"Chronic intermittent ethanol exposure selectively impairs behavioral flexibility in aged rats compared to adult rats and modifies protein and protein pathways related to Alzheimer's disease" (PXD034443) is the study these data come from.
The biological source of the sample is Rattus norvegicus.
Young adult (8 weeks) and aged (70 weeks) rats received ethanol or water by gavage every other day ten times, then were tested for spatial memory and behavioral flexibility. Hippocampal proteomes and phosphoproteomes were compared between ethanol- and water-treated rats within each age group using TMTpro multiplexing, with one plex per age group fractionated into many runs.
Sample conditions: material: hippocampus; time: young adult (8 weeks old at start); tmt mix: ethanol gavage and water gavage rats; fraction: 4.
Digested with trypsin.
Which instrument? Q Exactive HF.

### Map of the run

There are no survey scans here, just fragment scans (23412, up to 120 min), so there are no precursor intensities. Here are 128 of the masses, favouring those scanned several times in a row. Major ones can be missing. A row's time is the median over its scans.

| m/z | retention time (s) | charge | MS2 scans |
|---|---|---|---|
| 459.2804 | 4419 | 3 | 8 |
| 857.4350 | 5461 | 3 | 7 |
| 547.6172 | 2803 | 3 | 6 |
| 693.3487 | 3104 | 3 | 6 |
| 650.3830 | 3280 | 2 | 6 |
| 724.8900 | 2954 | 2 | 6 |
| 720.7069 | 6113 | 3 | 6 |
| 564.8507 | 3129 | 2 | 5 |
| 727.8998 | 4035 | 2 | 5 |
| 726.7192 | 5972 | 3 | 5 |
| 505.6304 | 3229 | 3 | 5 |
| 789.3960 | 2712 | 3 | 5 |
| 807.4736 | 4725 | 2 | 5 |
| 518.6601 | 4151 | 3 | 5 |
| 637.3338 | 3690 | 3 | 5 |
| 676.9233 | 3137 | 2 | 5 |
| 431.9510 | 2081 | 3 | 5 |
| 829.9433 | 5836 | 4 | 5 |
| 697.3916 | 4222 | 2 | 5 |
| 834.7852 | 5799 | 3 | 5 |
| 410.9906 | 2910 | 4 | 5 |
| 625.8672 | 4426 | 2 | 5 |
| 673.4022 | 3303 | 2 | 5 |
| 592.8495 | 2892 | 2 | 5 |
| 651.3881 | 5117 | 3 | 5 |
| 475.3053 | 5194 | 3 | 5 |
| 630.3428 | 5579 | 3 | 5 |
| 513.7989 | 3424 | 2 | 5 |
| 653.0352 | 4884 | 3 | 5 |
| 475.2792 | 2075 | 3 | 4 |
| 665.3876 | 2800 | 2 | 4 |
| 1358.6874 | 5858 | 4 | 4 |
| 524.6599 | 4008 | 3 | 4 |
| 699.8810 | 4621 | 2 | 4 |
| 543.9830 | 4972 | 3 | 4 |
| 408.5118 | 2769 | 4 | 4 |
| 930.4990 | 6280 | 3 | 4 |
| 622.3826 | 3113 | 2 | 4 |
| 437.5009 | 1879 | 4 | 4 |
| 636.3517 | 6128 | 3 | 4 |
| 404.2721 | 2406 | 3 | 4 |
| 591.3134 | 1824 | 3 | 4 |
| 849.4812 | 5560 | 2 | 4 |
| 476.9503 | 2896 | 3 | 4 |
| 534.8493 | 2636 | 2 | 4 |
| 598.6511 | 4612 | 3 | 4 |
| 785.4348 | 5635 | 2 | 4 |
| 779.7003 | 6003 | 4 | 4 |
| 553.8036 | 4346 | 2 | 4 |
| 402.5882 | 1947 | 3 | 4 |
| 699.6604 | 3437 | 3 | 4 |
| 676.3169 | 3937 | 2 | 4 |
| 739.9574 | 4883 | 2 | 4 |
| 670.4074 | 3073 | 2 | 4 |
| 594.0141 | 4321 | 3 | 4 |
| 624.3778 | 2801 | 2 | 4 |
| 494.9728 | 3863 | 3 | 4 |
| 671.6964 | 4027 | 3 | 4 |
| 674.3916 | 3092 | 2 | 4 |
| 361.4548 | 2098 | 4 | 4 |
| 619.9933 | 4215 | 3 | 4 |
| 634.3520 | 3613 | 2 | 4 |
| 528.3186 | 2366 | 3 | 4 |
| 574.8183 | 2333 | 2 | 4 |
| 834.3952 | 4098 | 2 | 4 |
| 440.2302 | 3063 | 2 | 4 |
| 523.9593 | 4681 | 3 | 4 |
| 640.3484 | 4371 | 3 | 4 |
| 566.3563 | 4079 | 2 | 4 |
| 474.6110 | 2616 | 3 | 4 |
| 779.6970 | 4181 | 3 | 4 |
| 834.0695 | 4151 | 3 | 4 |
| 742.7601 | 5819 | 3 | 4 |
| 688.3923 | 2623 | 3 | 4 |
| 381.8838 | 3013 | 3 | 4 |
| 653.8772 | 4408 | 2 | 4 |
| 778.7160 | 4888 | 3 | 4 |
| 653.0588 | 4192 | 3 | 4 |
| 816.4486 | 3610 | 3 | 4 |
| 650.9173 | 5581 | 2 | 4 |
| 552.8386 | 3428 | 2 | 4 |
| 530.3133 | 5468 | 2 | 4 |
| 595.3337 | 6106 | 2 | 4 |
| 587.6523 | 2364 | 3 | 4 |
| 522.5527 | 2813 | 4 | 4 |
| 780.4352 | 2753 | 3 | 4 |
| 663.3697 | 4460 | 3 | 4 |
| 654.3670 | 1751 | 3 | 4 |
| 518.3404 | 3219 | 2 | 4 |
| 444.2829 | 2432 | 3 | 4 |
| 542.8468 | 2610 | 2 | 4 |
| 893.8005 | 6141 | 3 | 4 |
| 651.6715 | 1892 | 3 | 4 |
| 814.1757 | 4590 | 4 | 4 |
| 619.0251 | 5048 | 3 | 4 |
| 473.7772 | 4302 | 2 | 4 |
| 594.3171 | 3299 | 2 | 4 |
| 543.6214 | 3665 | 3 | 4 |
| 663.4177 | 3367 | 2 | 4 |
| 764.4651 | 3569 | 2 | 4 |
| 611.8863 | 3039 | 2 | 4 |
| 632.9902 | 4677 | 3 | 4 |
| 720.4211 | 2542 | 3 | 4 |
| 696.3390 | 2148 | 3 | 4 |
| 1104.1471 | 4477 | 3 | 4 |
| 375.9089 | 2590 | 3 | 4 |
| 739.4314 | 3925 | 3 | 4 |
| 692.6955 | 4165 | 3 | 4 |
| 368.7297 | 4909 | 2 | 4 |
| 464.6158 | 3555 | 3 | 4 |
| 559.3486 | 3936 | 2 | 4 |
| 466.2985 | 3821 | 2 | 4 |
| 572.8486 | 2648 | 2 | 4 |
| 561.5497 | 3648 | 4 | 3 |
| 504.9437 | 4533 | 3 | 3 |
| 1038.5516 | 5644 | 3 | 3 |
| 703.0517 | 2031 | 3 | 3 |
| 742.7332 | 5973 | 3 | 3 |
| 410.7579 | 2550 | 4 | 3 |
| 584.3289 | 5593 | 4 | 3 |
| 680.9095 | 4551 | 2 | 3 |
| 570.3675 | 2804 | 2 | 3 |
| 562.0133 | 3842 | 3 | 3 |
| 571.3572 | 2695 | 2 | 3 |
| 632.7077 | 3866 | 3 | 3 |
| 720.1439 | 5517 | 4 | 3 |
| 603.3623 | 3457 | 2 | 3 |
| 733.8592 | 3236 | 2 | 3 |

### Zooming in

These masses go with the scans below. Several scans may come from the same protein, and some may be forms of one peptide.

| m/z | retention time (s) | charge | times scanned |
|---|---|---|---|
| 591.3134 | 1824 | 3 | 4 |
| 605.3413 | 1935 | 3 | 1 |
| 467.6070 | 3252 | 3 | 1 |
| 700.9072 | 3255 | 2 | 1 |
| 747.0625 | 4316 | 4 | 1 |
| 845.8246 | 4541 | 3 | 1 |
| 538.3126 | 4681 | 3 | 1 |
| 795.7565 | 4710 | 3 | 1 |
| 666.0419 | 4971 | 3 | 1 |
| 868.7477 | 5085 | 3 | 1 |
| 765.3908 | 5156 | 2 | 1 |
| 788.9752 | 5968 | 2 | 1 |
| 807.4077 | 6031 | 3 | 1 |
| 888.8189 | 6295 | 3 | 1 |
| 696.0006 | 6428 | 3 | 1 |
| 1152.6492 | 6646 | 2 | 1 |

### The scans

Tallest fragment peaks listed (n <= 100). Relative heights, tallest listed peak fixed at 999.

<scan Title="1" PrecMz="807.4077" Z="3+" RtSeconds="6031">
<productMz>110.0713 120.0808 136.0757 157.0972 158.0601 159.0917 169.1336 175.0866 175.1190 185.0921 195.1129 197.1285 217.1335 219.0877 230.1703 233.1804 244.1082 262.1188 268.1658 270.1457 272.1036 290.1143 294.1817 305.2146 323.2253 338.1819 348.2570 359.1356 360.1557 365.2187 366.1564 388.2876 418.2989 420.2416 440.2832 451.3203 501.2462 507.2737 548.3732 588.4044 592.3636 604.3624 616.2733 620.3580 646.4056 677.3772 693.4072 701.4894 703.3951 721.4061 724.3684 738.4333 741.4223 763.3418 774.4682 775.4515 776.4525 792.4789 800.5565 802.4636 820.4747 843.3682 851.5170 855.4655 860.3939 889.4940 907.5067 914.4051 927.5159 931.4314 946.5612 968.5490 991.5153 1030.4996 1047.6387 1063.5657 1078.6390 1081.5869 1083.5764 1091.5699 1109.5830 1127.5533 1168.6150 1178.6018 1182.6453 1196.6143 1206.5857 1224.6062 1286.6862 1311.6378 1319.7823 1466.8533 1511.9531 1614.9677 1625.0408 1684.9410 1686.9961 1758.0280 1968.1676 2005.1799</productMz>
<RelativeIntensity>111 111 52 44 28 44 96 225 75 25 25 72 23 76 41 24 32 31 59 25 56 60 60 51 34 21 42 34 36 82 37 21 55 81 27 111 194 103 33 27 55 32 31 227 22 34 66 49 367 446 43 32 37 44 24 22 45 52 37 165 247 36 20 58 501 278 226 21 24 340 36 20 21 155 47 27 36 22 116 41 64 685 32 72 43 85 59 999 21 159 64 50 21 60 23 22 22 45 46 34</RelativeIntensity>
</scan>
Fragment ions: imm F = 120.0808, imm Y = 136.0757, SP-CO internal = 157.0972, imm W = 159.0917, PV-CO internal = 169.1336, y(1)+ = 175.1190, SP internal = 185.0921, PP internal = 195.1129, PV internal = 197.1285, SW[Oxidation]-CO internal = 262.1188, PVA internal = 268.1658, SW[Oxidation]-H2O internal = 272.1036, SW[Oxidation] internal = 290.1143, PPV internal = 294.1817, cleaved tag = 305.2146, y(2)+ = 338.1819, PFD internal = 360.1557, PPVA internal = 365.2187, b(1)+ = 420.2416, y(3)+ = 501.2462, b(2)+ = 507.2737, a(3)+ = 592.3636, y(4)+ = 616.2733, b(3)+ = 620.3580, a(4)+ = 693.4072, b(4)-H2O+ = 703.3951, b(4)+ = 721.4061, y(5)+ = 763.3418, a(5)+ = 792.4789, b(5)-H2O+ = 802.4636, b(5)+ = 820.4747, y(6)-NH3+ = 843.3682, y(6)+ = 860.3939, b(6)-H2O+ = 889.4940, b(6)+ = 907.5067, y(7)-NH3+ = 914.4051, y(7)+ = 931.4314, y(8)+ = 1030.4996, a(7)+ = 1081.5869, b(7)-H2O+ = 1091.5699, b(7)+ = 1109.5830, y(9)+ = 1127.5533, a(8)+ = 1168.6150, b(8)-H2O+ = 1178.6018, b(8)+ = 1196.6143, y(10)-H2O+ = 1206.5857, y(10)+ = 1224.6062, y(11)+ = 1311.6378
First choice: [TMTpro]-DSLTVSW[Oxidation]SPPVAPFDYYR
Confidence: 0.90

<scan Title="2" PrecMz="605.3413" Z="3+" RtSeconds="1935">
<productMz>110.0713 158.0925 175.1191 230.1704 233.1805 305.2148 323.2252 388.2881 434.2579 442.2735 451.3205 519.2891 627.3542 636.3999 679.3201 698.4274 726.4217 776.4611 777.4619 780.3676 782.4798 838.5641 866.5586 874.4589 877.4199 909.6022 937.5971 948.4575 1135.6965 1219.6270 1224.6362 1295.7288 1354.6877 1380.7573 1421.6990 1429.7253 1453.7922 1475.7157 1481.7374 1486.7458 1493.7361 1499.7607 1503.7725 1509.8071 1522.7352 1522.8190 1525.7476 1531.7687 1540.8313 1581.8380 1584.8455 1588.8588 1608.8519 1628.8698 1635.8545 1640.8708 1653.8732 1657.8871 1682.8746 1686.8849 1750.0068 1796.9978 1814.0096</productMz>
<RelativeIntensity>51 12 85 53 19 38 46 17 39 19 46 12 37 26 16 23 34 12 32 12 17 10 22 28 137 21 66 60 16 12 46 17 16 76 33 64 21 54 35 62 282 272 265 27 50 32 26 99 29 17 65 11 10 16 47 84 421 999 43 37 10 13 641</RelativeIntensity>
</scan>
Fragment ions: y(1)-NH3+ = 158.0925, y(1)+ = 175.1191, cleaved tag = 305.2148, b(1)+ = 434.2579, y(5)+ = 519.2891, y(6)+ = 679.3201, y(7)+ = 780.3676, a(2)+ = 838.5641, b(2)+ = 866.5586, y(8)+ = 877.4199, a(3)+ = 909.6022, b(3)+ = 937.5971, y(9)+ = 948.4575, b(5)+ = 1135.6965, b(6)+ = 1295.7288, y(10)+ = 1380.7573, b(8)+ = 1453.7922, b(9)-H2O+ = 1522.8190, b(9)+ = 1540.8313, precursor+ = 1814.0096
First choice: [TMTpro]-EK[TMTpro]APTC[Carbamidomethyl]SASVR
Confidence: 0.90

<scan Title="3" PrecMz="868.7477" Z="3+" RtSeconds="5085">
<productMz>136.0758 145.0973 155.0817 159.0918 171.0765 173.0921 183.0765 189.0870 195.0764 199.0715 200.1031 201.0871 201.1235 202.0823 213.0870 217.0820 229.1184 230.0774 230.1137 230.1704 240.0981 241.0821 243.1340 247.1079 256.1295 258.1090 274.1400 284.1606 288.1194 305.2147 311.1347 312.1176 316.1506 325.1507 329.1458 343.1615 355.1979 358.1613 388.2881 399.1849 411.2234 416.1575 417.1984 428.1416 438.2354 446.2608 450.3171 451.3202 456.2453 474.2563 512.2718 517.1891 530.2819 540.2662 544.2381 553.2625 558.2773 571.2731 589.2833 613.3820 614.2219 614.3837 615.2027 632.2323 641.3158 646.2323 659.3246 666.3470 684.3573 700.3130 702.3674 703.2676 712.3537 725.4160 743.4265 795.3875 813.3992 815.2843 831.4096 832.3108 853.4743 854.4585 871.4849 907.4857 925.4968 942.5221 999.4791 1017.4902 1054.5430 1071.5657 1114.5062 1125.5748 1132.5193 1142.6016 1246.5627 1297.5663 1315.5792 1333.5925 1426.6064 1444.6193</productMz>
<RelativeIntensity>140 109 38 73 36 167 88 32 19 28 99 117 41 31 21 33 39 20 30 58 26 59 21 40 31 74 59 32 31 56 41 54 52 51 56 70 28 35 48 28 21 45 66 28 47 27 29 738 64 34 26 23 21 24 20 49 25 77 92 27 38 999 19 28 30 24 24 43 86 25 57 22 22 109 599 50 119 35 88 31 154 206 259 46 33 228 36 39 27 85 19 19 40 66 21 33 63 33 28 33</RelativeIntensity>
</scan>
Fragment ions: imm Y = 136.0758, a(2)+ = 145.0973, b(2)-H2O+ = 155.0817, imm W = 159.0918, TS-H2O internal = 171.0765, b(2)+ = 173.0921, EA-H2O internal = 183.0765, TS internal = 189.0870, SE-H2O internal = 199.0715, AQ internal = 200.1031, EA internal = 201.0871, SL internal = 201.1235, NS internal = 202.0823, SE internal = 217.0820, LD internal = 229.1184, DN internal = 230.0774, QE-CO internal = 230.1137, QE-H2O internal = 240.0981, LE internal = 243.1340, b(3)-H2O+ = 256.1295, QE internal = 258.1090, b(3)+ = 274.1400, SEA internal = 288.1194, cleaved tag = 305.2147, EAQ-H2O internal = 311.1347, SLD internal = 316.1506, EAQ internal = 329.1458, b(4)-H2O+ = 343.1615, DLE internal = 358.1613, WDN internal = 416.1575, TSLD internal = 417.1984, a(5)+ = 446.2608, y(1)+ = 451.3202, b(5)-H2O+ = 456.2453, b(5)+ = 474.2563, DLEW internal = 544.2381, b(6)-H2O+ = 571.2731, b(6)+ = 589.2833, y(2)+ = 614.3837, b(7)-H2O+ = 684.3573, b(7)+ = 702.3674, y(3)-H2O+ = 725.4160, y(3)+ = 743.4265, b(8)-H2O+ = 813.3992, b(8)+ = 831.4096, y(4)-H2O+ = 853.4743, y(4)-NH3+ = 854.4585, y(4)+ = 871.4849, y(5)-NH3+ = 925.4968, y(5)+ = 942.5221, b(9)-H2O+ = 999.4791, b(9)+ = 1017.4902, y(6)-NH3+ = 1054.5430, y(6)+ = 1071.5657, b(10)-H2O+ = 1114.5062, y(7)-NH3+ = 1125.5748, b(10)+ = 1132.5193, y(7)+ = 1142.6016, b(11)+ = 1246.5627, b(12)-H2O+ = 1315.5792, b(12)+ = 1333.5925, b(13)-H2O+ = 1444.6193
First choice: TATSLDLEWDNSEAEAQEYK[TMTpro]
Confidence: 0.99

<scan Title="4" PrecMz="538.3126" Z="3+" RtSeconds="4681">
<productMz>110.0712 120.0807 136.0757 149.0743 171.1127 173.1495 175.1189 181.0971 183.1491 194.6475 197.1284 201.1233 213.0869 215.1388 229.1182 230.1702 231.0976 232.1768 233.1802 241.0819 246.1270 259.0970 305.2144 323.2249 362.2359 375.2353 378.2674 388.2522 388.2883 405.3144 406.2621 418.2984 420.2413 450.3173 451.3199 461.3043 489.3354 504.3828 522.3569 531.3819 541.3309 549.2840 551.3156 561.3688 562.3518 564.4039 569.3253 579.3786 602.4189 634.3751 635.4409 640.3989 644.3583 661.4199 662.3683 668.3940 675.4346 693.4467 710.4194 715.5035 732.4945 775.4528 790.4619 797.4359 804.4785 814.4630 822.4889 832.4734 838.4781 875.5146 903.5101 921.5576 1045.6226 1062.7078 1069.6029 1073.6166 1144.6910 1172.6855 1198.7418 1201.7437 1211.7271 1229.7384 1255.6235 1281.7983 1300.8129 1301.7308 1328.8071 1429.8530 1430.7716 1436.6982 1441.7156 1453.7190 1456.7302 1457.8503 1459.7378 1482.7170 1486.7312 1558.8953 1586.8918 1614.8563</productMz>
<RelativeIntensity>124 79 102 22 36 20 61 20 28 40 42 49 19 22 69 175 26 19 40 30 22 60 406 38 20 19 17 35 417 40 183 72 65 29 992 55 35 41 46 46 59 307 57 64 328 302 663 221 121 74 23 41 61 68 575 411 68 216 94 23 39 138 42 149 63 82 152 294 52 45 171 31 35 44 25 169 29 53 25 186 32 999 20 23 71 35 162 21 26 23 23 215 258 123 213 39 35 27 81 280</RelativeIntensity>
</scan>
Fragment ions: cleaved tag = 305.2144, b(1)+ = 420.2413, y(1)+ = 451.3199, b(2)+ = 549.2840, y(2)-H2O+ = 561.3688, y(2)-NH3+ = 562.3518, y(2)+ = 579.3786, a(3)+ = 634.3751, b(3)-H2O+ = 644.3583, b(3)+ = 662.3683, y(3)+ = 710.4194, b(4)+ = 775.4528, a(5)+ = 804.4785, b(5)-H2O+ = 814.4630, b(5)+ = 832.4734, y(5)+ = 838.4781, a(6)+ = 875.5146, b(6)+ = 903.5101
First choice: [TMTpro]-DEILGAMQK[TMTpro]
Confidence: 0.99

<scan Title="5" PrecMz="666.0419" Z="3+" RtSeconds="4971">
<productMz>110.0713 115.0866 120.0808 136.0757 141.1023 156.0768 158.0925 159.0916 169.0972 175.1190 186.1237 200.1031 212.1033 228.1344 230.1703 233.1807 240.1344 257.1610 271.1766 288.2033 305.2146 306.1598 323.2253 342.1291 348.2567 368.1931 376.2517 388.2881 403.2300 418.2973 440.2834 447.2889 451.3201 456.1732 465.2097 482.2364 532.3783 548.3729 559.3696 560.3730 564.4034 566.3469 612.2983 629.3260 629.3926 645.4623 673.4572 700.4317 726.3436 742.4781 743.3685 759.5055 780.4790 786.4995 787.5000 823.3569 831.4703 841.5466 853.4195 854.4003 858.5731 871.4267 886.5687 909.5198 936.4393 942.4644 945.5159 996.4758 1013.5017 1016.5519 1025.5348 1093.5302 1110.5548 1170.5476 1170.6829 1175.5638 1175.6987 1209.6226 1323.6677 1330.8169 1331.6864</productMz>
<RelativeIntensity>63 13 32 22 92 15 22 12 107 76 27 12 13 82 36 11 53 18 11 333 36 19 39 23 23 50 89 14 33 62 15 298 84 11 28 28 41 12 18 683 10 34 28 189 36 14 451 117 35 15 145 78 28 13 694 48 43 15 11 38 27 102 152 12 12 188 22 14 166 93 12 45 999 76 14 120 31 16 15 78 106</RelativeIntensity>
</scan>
Fragment ions: PA-CO internal = 141.1023, y(1)-NH3+ = 158.0925, PA internal = 169.0972, y(1)+ = 175.1190, AQ internal = 200.1031, NP internal = 212.1033, LN internal = 228.1344, PAA internal = 240.1344, y(2)-NH3+ = 271.1766, y(2)+ = 288.2033, cleaved tag = 305.2146, y(5)-H2O++ = 306.1598, PED internal = 342.1291, a(1)+ = 348.2567, PAAQ internal = 368.1931, b(1)+ = 376.2517, y(3)+ = 403.2300, ILNV internal = 440.2834, b(2)+ = 447.2889, NPED internal = 456.1732, PAAQN internal = 482.2364, a(3)+ = 532.3783, b(3)+ = 560.3730, y(5)-NH3+ = 612.2983, y(5)+ = 629.3260, a(4)+ = 645.4623, b(4)+ = 673.4572, y(6)-NH3+ = 726.3436, y(6)+ = 743.3685, a(5)+ = 759.5055, b(5)+ = 787.5000, y(7)-H2O+ = 853.4195, y(7)-NH3+ = 854.4003, a(6)+ = 858.5731, y(7)+ = 871.4267, b(6)+ = 886.5687, y(8)+ = 942.4644, y(9)-NH3+ = 996.4758, y(9)+ = 1013.5017, y(10)-NH3+ = 1093.5302, y(10)+ = 1110.5548, y(11)+ = 1209.6226, y(12)+ = 1323.6677
First choice: [TMTpro]-AAILNVPAAQNPEDLR
Confidence: 0.99

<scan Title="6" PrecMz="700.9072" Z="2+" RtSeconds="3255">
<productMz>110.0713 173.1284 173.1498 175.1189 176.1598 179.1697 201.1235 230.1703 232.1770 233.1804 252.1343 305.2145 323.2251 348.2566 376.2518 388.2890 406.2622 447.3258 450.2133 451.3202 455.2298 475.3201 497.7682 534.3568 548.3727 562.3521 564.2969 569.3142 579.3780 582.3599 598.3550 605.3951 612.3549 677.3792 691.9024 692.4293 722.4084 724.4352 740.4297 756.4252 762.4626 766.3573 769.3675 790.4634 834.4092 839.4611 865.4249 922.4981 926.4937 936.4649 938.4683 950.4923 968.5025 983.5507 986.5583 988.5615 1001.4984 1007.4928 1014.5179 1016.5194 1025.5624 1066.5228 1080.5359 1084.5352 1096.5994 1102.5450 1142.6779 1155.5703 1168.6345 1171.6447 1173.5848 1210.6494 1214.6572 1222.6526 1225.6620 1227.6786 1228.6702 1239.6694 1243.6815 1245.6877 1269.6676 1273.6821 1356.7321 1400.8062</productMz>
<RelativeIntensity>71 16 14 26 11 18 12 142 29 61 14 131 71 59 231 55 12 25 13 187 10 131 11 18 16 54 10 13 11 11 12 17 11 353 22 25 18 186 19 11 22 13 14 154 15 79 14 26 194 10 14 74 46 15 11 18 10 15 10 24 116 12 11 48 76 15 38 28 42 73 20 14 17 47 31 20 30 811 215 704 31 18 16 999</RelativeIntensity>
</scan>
Fragment ions: cleaved tag = 305.2145, a(1)+ = 348.2566, b(1)+ = 376.2518, a(2)+ = 447.3258, y(1)+ = 451.3202, b(2)+ = 475.3201, a(3)+ = 534.3568, b(3)+ = 562.3521, b(4)+ = 677.3792, precursor-H2O++ = 691.9024, y(3)+ = 724.4352, b(5)+ = 790.4634, y(4)+ = 839.4611, a(6)+ = 922.4981, y(5)+ = 926.4937, b(6)+ = 950.4923, y(6)+ = 1025.5624, precursor+ = 1400.8062
First choice: [TMTpro]-AVSDIC[Carbamidomethyl]K[TMTpro]
Confidence: 0.99

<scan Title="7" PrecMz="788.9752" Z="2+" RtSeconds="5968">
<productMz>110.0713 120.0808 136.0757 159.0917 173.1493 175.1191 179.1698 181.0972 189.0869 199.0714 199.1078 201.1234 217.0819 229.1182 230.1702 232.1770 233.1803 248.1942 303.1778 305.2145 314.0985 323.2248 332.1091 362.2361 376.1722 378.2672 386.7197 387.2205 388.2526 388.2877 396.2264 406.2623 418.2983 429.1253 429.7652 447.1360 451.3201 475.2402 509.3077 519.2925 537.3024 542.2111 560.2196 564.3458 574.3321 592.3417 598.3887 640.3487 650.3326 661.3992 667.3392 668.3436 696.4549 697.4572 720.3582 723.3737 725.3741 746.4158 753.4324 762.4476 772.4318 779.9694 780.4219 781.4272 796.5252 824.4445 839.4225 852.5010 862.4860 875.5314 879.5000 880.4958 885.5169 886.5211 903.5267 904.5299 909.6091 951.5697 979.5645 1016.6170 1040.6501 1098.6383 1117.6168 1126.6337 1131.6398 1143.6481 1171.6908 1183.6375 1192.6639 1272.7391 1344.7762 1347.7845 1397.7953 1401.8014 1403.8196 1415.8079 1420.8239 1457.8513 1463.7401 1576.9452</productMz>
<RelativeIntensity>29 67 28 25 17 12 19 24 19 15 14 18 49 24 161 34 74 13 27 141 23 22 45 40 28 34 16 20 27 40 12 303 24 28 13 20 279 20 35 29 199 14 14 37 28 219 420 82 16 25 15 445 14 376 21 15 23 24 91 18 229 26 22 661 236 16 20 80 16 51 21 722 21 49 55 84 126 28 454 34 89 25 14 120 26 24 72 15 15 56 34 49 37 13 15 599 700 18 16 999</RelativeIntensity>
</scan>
Fragment ions: imm F = 120.0808, cleaved tag = 305.2145, MML internal = 376.1722, a(1)+ = 378.2672, b(1)+ = 406.2623, y(1)+ = 451.3201, MMLV internal = 475.2402, a(2)+ = 509.3077, b(2)-H2O+ = 519.2925, b(2)+ = 537.3024, y(2)+ = 598.3887, a(3)+ = 640.3487, b(3)-H2O+ = 650.3326, b(3)+ = 668.3436, y(3)+ = 697.4572, a(4)+ = 753.4324, precursor-H2O++ = 779.9694, b(4)+ = 781.4272, y(4)+ = 796.5252, a(5)+ = 852.5010, b(5)-H2O+ = 862.4860, b(5)+ = 880.4958, y(5)+ = 909.6091, a(6)+ = 951.5697, b(6)+ = 979.5645, y(6)+ = 1040.6501, a(7)+ = 1098.6383, b(7)+ = 1126.6337, y(7)+ = 1171.6908, precursor+ = 1576.9452
First choice: [TMTpro]-TMMLVVFK[TMTpro]
Confidence: 0.99

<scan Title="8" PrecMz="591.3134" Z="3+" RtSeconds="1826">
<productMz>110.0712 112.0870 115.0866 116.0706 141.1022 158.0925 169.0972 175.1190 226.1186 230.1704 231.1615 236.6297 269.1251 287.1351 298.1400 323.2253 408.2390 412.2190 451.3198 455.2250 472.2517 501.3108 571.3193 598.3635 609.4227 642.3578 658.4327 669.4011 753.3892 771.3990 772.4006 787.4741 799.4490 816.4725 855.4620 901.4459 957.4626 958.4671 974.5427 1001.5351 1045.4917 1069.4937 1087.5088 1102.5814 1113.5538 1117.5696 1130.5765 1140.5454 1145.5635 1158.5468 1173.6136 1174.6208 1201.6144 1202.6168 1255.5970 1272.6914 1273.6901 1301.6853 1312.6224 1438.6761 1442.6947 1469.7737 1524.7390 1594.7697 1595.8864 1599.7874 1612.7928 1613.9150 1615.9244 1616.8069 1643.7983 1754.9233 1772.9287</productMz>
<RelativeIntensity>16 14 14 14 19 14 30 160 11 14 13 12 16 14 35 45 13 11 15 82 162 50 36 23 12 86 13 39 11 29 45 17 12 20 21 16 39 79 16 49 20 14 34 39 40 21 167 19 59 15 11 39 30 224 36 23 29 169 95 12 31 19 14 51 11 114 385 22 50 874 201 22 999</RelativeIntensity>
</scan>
Fragment ions: imm R-NH3 = 112.0870, y(1)-NH3+ = 158.0925, y(1)+ = 175.1190, GPA internal = 226.1186, b(1)++ = 231.1615, y(4)++ = 236.6297, y(2)-NH3+ = 287.1351, PAE internal = 298.1400, b(5)++ = 408.2390, y(4)-NH3+ = 455.2250, y(4)+ = 472.2517, b(2)-NH3+ = 501.3108, y(5)+ = 571.3193, b(3)-NH3+ = 598.3635, y(6)+ = 642.3578, b(4)-NH3+ = 669.4011, y(7)-H2O+ = 753.3892, y(7)+ = 771.3990, b(6)-NH3+ = 855.4620, y(9)+ = 957.4626, b(7)+ = 1001.5351, a(8)+ = 1102.5814, b(8)-NH3+ = 1113.5538, b(8)+ = 1130.5765, a(9)+ = 1173.6136, b(9)+ = 1201.6144
First choice: [TMTpro]-RGPAEGEEAVPAER
Confidence: 0.99

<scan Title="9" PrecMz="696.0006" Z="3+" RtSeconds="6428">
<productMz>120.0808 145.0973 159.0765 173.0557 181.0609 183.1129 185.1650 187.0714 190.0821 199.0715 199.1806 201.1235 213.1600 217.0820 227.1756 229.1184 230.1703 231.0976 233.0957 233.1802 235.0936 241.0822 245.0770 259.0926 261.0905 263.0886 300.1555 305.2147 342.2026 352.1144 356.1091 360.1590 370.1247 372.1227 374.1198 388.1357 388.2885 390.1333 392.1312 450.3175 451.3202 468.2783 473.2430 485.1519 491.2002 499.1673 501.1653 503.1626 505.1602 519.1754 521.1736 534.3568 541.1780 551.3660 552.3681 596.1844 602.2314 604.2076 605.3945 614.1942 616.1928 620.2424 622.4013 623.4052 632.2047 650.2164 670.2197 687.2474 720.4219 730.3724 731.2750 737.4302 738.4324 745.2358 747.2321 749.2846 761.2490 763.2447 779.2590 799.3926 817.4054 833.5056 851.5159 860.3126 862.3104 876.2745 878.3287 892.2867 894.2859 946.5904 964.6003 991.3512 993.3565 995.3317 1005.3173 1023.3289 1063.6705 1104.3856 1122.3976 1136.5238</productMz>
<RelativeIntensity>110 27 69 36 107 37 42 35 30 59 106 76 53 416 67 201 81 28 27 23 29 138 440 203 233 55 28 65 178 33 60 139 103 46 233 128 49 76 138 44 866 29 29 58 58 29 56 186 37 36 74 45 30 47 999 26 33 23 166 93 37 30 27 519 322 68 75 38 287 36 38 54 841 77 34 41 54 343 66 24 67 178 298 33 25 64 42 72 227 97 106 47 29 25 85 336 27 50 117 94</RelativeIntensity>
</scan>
Fragment ions: DA-CO internal = 159.0765, VL-CO internal = 185.1650, DA internal = 187.0714, LL-CO internal = 199.1806, EV-CO internal = 201.1235, VL internal = 213.1600, a(2)+ = 217.0820, LL internal = 227.1756, EV internal = 229.1184, EE-CO internal = 231.0976, EM-CO internal = 233.0957, MM-CO internal = 235.0936, EE-H2O internal = 241.0822, b(2)+ = 245.0770, EE internal = 259.0926, EM internal = 261.0905, MM internal = 263.0886, LDA internal = 300.1555, cleaved tag = 305.2147, EVL internal = 342.2026, b(3)-H2O+ = 356.1091, MEV internal = 360.1590, EEE-H2O internal = 370.1247, EEM-H2O internal = 372.1227, b(3)+ = 374.1198, EEE internal = 388.1357, EEM internal = 390.1333, EMM internal = 392.1312, y(1)+ = 451.3202, MEVL internal = 473.2430, b(4)-H2O+ = 485.1519, MMEV internal = 491.2002, b(4)+ = 503.1626, EEEM internal = 519.1754, EEMM internal = 521.1736, y(2)-H2O+ = 534.3568, y(2)+ = 552.3681, a(5)+ = 604.2076, y(3)-H2O+ = 605.3945, b(5)-H2O+ = 614.1942, y(3)+ = 623.4052, b(5)+ = 632.2047, y(4)-H2O+ = 720.4219, y(4)+ = 738.4324, b(6)-H2O+ = 745.2358, b(6)+ = 763.2447, y(5)-H2O+ = 833.5056, y(5)+ = 851.5159, b(7)-H2O+ = 876.2745, b(7)+ = 894.2859, y(6)-H2O+ = 946.5904, y(6)+ = 964.6003, a(8)+ = 995.3317, b(8)-H2O+ = 1005.3173, b(8)+ = 1023.3289, y(7)+ = 1063.6705, b(9)-H2O+ = 1104.3856, b(9)+ = 1122.3976
First choice: DEEEEMMEVLLDATK[TMTpro]
Confidence: 0.99

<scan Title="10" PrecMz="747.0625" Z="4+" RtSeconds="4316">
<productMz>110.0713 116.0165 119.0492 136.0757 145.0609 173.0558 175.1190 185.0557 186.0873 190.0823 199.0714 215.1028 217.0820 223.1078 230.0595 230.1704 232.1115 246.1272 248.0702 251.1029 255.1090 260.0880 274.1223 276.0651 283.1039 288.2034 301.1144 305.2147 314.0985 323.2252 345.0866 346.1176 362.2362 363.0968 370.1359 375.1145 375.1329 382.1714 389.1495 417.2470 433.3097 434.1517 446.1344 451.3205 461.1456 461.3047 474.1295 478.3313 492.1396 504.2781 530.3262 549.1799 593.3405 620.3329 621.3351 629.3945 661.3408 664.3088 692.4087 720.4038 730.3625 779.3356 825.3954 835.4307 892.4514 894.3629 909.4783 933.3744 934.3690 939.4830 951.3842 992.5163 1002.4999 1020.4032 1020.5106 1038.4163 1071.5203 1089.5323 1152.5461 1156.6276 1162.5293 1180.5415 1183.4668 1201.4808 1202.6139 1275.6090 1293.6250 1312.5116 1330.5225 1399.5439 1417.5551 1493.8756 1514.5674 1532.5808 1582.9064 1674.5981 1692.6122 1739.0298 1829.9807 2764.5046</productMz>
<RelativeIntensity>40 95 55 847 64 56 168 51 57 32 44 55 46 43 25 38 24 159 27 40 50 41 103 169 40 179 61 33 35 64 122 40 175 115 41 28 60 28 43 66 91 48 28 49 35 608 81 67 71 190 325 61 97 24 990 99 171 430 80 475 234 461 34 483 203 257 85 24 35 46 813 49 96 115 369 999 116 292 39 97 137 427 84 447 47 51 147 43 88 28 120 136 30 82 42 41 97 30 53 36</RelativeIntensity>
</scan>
Fragment ions: imm Y = 136.0757, SG internal = 145.0609, DG internal = 173.0558, y(1)+ = 175.1190, GQ internal = 186.0873, SE-H2O internal = 199.0714, VD internal = 215.1028, SE internal = 217.0820, YS-CO internal = 223.1078, C[Carbamidomethyl]S-H2O internal = 230.0595, C[Carbamidomethyl]I-CO internal = 246.1272, C[Carbamidomethyl]S internal = 248.0702, YS internal = 251.1029, SGD internal = 260.0880, C[Carbamidomethyl]I internal = 274.1223, C[Carbamidomethyl]D internal = 276.0651, y(2)+ = 288.2034, DGQ internal = 301.1144, cleaved tag = 305.2147, C[Carbamidomethyl]DS-H2O internal = 345.0866, GQC[Carbamidomethyl] internal = 346.1176, b(1)+ = 362.2362, C[Carbamidomethyl]DS internal = 363.0968, SGDD internal = 375.1145, C[Carbamidomethyl]VD internal = 375.1329, IC[Carbamidomethyl]D internal = 389.1495, y(3)+ = 417.2470, a(2)+ = 433.3097, C[Carbamidomethyl]IC[Carbamidomethyl] internal = 434.1517, DGQC[Carbamidomethyl] internal = 461.1456, b(2)+ = 461.3047, C[Carbamidomethyl]DSE internal = 492.1396, y(4)+ = 504.2781, C[Carbamidomethyl]IC[Carbamidomethyl]D internal = 549.1799, a(3)+ = 593.3405, b(3)+ = 621.3351, y(5)+ = 664.3088, a(4)+ = 692.4087, b(4)+ = 720.4038, y(6)+ = 779.3356, b(5)+ = 835.4307, b(6)+ = 892.4514, y(7)+ = 894.3629, y(8)-H2O+ = 933.3744, y(8)+ = 951.3842, a(7)+ = 992.5163, b(7)-H2O+ = 1002.4999, y(9)-H2O+ = 1020.4032, b(7)+ = 1020.5106, y(9)+ = 1038.4163, a(8)+ = 1152.5461, b(8)-H2O+ = 1162.5293, b(8)+ = 1180.5415, y(10)-H2O+ = 1183.4668, y(10)+ = 1201.4808, b(9)-H2O+ = 1275.6090, b(9)+ = 1293.6250, y(22)++ = 1312.5116, y(11)+ = 1330.5225, y(12)-H2O+ = 1399.5439, y(12)+ = 1417.5551, y(13)-H2O+ = 1514.5674, y(13)+ = 1532.5808, y(14)-H2O+ = 1674.5981, y(14)+ = 1692.6122
First choice: [TMTpro]-GVC[Carbamidomethyl]VDGQC[Carbamidomethyl]IC[Carbamidomethyl]DSEYSGDDC[Carbamidomethyl]SELR
Confidence: 0.99

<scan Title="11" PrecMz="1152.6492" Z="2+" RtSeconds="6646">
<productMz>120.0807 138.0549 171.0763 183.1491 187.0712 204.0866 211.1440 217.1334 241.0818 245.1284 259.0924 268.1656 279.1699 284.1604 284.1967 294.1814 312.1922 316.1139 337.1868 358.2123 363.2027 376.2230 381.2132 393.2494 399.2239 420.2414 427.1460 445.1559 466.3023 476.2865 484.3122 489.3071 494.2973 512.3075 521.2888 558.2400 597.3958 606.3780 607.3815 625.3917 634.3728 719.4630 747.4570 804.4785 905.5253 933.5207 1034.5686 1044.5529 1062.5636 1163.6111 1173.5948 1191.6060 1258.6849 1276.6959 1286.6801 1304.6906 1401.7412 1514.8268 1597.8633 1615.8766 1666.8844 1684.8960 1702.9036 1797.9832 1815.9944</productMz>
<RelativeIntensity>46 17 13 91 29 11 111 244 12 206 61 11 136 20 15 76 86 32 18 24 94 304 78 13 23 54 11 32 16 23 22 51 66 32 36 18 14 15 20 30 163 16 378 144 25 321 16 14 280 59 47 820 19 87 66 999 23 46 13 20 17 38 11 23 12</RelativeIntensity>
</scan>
Fragment ions: imm F = 120.0807, LP-CO internal = 183.1491, GE internal = 187.0712, LP internal = 211.1440, PF-CO internal = 217.1334, EE-H2O internal = 241.0818, PF internal = 245.1284, EE internal = 259.0924, y(2)+ = 279.1699, LLG internal = 284.1967, PLT-H2O internal = 294.1814, PLT internal = 312.1922, GEE internal = 316.1139, y(3)-H2O+ = 358.2123, y(3)+ = 376.2230, PLTS internal = 399.2239, b(1)+ = 420.2414, GEEE internal = 445.1559, y(4)+ = 489.3071, PLTSL internal = 512.3075, b(2)+ = 521.2888, a(3)+ = 606.3780, PLTSLL internal = 625.3917, b(3)+ = 634.3728, a(4)+ = 719.4630, b(4)+ = 747.4570, b(5)+ = 804.4785, a(6)+ = 905.5253, b(6)+ = 933.5207, a(7)+ = 1034.5686, b(7)-H2O+ = 1044.5529, b(7)+ = 1062.5636, a(8)+ = 1163.6111, b(8)-H2O+ = 1173.5948, b(8)+ = 1191.6060, a(9)+ = 1276.6959, b(9)-H2O+ = 1286.6801, b(9)+ = 1304.6906, b(10)+ = 1401.7412, b(11)+ = 1514.8268, b(12)-H2O+ = 1597.8633, b(12)+ = 1615.8766, b(13)-H2O+ = 1684.8960, b(13)+ = 1702.9036, b(14)-H2O+ = 1797.9832, b(14)+ = 1815.9944
First choice: [TMTpro]-DTLLGEEELPLTSLLPFL
Confidence: 0.99

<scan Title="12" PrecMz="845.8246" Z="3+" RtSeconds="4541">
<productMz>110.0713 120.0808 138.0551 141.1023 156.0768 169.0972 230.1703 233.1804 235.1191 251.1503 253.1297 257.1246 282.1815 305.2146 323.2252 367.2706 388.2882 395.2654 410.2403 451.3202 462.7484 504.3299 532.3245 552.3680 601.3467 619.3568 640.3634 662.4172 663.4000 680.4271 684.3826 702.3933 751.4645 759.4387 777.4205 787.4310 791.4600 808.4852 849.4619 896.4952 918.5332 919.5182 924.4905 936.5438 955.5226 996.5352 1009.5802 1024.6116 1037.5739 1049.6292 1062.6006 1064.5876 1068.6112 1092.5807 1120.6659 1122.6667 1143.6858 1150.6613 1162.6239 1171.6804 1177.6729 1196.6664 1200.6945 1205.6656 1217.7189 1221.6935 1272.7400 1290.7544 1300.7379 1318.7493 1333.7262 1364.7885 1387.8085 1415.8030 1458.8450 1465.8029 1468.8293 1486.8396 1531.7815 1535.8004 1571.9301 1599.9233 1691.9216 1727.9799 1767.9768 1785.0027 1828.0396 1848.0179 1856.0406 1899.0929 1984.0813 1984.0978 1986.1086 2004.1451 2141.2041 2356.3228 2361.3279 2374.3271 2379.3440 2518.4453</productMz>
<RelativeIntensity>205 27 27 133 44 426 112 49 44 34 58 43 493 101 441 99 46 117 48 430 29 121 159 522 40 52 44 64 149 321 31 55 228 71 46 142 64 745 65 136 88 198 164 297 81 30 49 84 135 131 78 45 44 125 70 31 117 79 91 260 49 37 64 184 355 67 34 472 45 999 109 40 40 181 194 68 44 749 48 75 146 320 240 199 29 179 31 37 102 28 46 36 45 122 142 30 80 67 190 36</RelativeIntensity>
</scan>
Fragment ions: imm H = 110.0713, imm F = 120.0808, PA-CO internal = 141.1023, PA internal = 169.0972, LH internal = 251.1503, QGA internal = 257.1246, PAL internal = 282.1815, cleaved tag = 305.2146, PALQ internal = 410.2403, y(1)+ = 451.3202, y(2)+ = 552.3680, y(3)-H2O+ = 662.4172, y(3)-NH3+ = 663.4000, y(3)+ = 680.4271, y(4)+ = 751.4645, y(5)-NH3+ = 791.4600, y(5)+ = 808.4852, y(6)-H2O+ = 918.5332, y(6)-NH3+ = 919.5182, y(6)+ = 936.5438, b(7)+ = 1024.6116, y(7)+ = 1049.6292, y(8)+ = 1120.6659, a(8)+ = 1143.6858, b(8)+ = 1171.6804, y(9)-NH3+ = 1200.6945, y(9)+ = 1217.7189, a(9)+ = 1290.7544, b(9)-H2O+ = 1300.7379, b(9)+ = 1318.7493, y(10)+ = 1364.7885, a(10)+ = 1387.8085, b(10)+ = 1415.8030, a(11)+ = 1458.8450, b(11)-H2O+ = 1468.8293, b(11)+ = 1486.8396, a(12)+ = 1571.9301, b(12)+ = 1599.9233, b(13)+ = 1727.9799, b(14)-NH3+ = 1767.9768, b(14)+ = 1785.0027, a(15)+ = 1828.0396, b(15)+ = 1856.0406, b(16)+ = 1984.0978
First choice: [TMTpro]-PALLHSTFFPALQGAQTK[TMTpro]
Confidence: 0.99

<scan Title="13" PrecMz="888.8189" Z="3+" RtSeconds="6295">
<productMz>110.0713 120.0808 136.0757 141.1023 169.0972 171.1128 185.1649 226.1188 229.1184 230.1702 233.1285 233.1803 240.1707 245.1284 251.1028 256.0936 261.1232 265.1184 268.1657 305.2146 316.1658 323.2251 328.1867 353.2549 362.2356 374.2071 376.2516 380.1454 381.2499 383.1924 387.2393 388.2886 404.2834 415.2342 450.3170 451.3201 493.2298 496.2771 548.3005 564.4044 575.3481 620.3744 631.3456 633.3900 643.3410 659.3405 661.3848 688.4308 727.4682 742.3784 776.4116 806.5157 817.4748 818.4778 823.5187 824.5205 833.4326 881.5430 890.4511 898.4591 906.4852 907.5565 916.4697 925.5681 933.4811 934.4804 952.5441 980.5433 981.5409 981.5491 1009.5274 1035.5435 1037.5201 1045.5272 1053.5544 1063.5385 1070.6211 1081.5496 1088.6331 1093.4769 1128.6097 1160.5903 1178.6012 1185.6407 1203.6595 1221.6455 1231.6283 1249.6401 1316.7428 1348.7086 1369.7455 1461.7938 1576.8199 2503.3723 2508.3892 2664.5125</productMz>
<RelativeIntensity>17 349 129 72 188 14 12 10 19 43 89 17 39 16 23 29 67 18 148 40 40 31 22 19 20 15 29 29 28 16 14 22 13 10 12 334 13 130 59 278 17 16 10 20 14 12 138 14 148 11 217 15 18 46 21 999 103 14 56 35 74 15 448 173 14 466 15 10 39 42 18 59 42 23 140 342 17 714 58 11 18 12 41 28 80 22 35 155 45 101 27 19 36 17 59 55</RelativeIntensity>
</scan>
Fragment ions: imm F = 120.0808, imm Y = 136.0757, PA-CO internal = 141.1023, PA internal = 169.0972, GL internal = 171.1128, LD internal = 229.1184, PY-CO internal = 233.1285, FP internal = 245.1284, PY internal = 261.1232, YT internal = 265.1184, PAV internal = 268.1657, cleaved tag = 305.2146, FPA internal = 316.1658, VID internal = 328.1867, b(1)+ = 362.2356, PYL internal = 374.2071, DYT internal = 380.1454, PAVI internal = 381.2499, FPAV internal = 415.2342, y(1)+ = 451.3201, IDYT internal = 493.2298, PAVID internal = 496.2771, b(3)+ = 548.3005, y(2)+ = 564.4044, a(4)+ = 633.3900, PAVIDY internal = 659.3405, b(4)+ = 661.3848, y(3)+ = 727.4682, b(5)+ = 776.4116, y(4)-H2O+ = 806.5157, y(4)+ = 824.5205, b(6)+ = 833.4326, a(7)+ = 906.4852, y(5)-H2O+ = 907.5565, b(7)-H2O+ = 916.4697, y(5)+ = 925.5681, b(7)+ = 934.4804, a(8)+ = 1053.5544, b(8)-H2O+ = 1063.5385, y(6)-H2O+ = 1070.6211, b(8)+ = 1081.5496, y(6)+ = 1088.6331, b(9)-H2O+ = 1160.5903, b(9)+ = 1178.6012, y(7)-H2O+ = 1185.6407, y(7)+ = 1203.6595, a(10)+ = 1221.6455, b(10)-H2O+ = 1231.6283, b(10)+ = 1249.6401, y(8)+ = 1316.7428, b(11)+ = 1348.7086, b(12)+ = 1461.7938, b(13)+ = 1576.8199
First choice: [TMTpro]-GEGLDGTFPAVIDYTPYLK[TMTpro]
Confidence: 0.99

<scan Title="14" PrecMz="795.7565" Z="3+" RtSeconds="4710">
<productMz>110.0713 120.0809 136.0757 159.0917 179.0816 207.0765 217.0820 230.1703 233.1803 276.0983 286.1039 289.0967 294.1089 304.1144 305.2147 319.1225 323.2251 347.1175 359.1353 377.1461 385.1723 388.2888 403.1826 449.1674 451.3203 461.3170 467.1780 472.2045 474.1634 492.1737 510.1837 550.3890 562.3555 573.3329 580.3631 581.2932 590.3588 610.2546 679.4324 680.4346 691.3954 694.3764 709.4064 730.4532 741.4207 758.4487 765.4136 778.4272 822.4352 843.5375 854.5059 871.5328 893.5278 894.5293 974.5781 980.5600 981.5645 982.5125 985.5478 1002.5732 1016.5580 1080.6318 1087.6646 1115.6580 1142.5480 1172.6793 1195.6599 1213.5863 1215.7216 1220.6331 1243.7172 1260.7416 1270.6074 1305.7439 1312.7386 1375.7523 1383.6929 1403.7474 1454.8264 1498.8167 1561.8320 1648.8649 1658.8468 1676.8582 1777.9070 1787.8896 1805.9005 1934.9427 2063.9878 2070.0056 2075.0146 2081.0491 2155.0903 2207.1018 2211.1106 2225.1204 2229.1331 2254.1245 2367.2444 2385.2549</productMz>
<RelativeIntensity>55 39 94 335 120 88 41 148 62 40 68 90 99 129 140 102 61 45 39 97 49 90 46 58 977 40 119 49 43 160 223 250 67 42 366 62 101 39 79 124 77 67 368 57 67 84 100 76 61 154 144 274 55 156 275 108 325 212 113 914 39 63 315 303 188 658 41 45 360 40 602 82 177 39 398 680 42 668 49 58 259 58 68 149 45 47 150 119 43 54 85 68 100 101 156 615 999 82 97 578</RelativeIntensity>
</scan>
Fragment ions: imm W = 159.0917, SE internal = 217.0820, GAC[Carbamidomethyl] internal = 289.0967, cleaved tag = 305.2147, C[Carbamidomethyl]W-CO internal = 319.1225, C[Carbamidomethyl]W internal = 347.1175, y(1)+ = 451.3203, b(1)+ = 461.3170, y(2)-H2O+ = 562.3555, b(2)-NH3+ = 573.3329, y(2)+ = 580.3631, b(2)+ = 590.3588, y(3)-H2O+ = 691.3954, y(3)+ = 709.4064, a(4)+ = 730.4532, b(4)-NH3+ = 741.4207, b(4)+ = 758.4487, y(4)-H2O+ = 778.4272, a(5)+ = 843.5375, b(5)-NH3+ = 854.5059, b(5)+ = 871.5328, a(6)+ = 974.5781, y(5)+ = 982.5125, b(6)-NH3+ = 985.5478, b(6)+ = 1002.5732, a(7)+ = 1087.6646, b(7)+ = 1115.6580, y(6)+ = 1142.5480, b(8)+ = 1172.6793, y(7)+ = 1213.5863, a(9)+ = 1215.7216, b(9)+ = 1243.7172, y(8)+ = 1270.6074, a(10)+ = 1375.7523, y(9)+ = 1383.6929, b(10)+ = 1403.7474, a(12)+ = 1648.8649, b(12)-H2O+ = 1658.8468, b(12)+ = 1676.8582, y(13)-H2O+ = 1777.9070, b(13)-H2O+ = 1787.8896, b(13)+ = 1805.9005, b(14)+ = 1934.9427, precursor+ = 2385.2549
First choice: [TMTpro]-REPALMIGAC[Carbamidomethyl]WSEEK[TMTpro]
Confidence: 0.99

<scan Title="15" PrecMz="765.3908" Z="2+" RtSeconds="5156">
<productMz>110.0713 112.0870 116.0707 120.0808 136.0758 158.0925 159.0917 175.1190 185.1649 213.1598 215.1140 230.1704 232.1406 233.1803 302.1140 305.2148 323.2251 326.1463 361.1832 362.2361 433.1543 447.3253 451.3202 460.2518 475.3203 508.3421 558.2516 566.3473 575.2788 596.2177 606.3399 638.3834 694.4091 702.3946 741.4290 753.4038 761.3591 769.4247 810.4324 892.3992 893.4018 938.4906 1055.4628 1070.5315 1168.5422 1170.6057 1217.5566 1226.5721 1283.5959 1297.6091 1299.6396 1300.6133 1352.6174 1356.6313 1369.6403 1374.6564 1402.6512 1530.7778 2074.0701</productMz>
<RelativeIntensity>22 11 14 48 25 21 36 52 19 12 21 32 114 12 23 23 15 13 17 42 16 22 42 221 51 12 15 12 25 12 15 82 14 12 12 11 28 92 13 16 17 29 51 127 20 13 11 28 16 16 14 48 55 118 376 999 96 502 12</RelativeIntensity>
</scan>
Fragment ions: imm R-NH3 = 112.0870, imm Y = 136.0758, y(1)-NH3+ = 158.0925, imm W = 159.0917, y(1)+ = 175.1190, y(2)-NH3+ = 215.1140, y(2)+ = 232.1406, cleaved tag = 305.2148, y(3)+ = 361.1832, b(1)+ = 362.2361, MWD internal = 433.1543, a(2)+ = 447.3253, y(4)+ = 460.2518, b(2)+ = 475.3203, y(5)-NH3+ = 558.2516, y(5)+ = 575.2788, YMWD internal = 596.2177, b(3)+ = 638.3834, a(4)+ = 741.4290, y(6)+ = 761.3591, b(4)+ = 769.4247, y(7)+ = 892.3992, y(7)+ isotope = 893.4018, y(8)+ = 1055.4628, b(6)+ = 1070.5315, y(9)+ = 1168.5422
First choice: [TMTpro]-GIYMWDVEGR
Confidence: 0.99

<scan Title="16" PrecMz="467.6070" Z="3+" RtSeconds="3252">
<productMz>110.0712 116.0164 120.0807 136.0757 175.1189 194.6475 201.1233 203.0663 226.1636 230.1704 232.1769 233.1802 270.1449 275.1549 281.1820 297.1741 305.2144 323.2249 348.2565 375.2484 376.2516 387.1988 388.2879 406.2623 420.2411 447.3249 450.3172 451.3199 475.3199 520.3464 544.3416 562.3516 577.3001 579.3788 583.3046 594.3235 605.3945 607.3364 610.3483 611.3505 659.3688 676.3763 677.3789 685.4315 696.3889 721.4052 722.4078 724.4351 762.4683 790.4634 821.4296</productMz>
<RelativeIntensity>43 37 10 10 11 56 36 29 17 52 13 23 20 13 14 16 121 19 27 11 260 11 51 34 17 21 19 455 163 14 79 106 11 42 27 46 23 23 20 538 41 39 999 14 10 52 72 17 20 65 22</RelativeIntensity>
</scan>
The same neutral mass as scan 6, in a different charge state and at about the same time. Recurring here: scan 6's b(1)+, b(2)+, b(3)+, b(4)+, b(5)+, y(1)+ and y(3)+.
Fragment ions: SD internal = 203.0663, y(1)++ = 226.1636, cleaved tag = 305.2144, a(1)+ = 348.2565, b(1)+ = 376.2516, a(2)+ = 447.3249, y(1)+ = 451.3199, b(2)+ = 475.3199, b(3)-H2O+ = 544.3416, b(3)+ = 562.3516, y(2)-NH3+ = 594.3235, y(2)+ = 611.3505, b(4)-H2O+ = 659.3688, b(4)+ = 677.3789, y(3)+ = 724.4351, a(5)+ = 762.4683, b(5)+ = 790.4634
First choice: [TMTpro]-AVSDIC[Carbamidomethyl]K[TMTpro]
Confidence: 0.99

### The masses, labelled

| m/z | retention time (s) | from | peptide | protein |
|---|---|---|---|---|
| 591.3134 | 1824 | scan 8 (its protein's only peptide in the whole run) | [TMTpro]-RGPAEGEEAVPAER | Ppp1r12c (rests on one peptide) |
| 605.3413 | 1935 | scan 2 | [TMTpro]-EK[TMTpro]APTC[Carbamidomethyl]SASVR | Acin1 |
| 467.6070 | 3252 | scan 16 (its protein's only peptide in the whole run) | [TMTpro]-AVSDIC[Carbamidomethyl]K[TMTpro] | Fermt2 (rests on one peptide) |
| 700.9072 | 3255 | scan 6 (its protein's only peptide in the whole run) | [TMTpro]-AVSDIC[Carbamidomethyl]K[TMTpro] | Fermt2 (rests on one peptide) |
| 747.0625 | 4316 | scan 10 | [TMTpro]-GVC[Carbamidomethyl]VDGQC[Carbamidomethyl]IC[Carbamidomethyl]DSEYSGDDC[Carbamidomethyl]SELR | Tnr |
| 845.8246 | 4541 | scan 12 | [TMTpro]-PALLHSTFFPALQGAQTK[TMTpro] | Wars1 |
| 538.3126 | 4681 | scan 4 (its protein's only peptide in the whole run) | [TMTpro]-DEILGAMQK[TMTpro] | Chchd7 (rests on one peptide) |
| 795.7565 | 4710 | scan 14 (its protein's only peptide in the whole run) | [TMTpro]-REPALMIGAC[Carbamidomethyl]WSEEK[TMTpro] | Clstn3 (rests on one peptide) |
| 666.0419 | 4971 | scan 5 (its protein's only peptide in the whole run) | [TMTpro]-AAILNVPAAQNPEDLR | Nprl3 (rests on one peptide) |
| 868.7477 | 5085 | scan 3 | TATSLDLEWDNSEAEAQEYK[TMTpro] | Tnr |
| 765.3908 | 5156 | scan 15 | [TMTpro]-GIYMWDVEGR | Oat |
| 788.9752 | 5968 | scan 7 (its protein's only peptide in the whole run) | [TMTpro]-TMMLVVFK[TMTpro] | Strip2 (rests on one peptide) |
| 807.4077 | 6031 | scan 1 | [TMTpro]-DSLTVSW[Oxidation]SPPVAPFDYYR | Tnr |
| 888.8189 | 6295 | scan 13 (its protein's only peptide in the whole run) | [TMTpro]-GEGLDGTFPAVIDYTPYLK[TMTpro] | Rundc3b (rests on one peptide) |
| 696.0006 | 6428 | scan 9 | DEEEEMMEVLLDATK[TMTpro] | Tnr |
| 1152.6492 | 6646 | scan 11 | [TMTpro]-DTLLGEEELPLTSLLPFL | C2cd4c |

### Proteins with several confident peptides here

- Scans 1, 3, 9 and 10: 4 peptides of Tenascin-R (Tnr, F1LQ63). These scans cover residues 212-234, 606-625, 812-826 and 878-895 of its 1358 residues.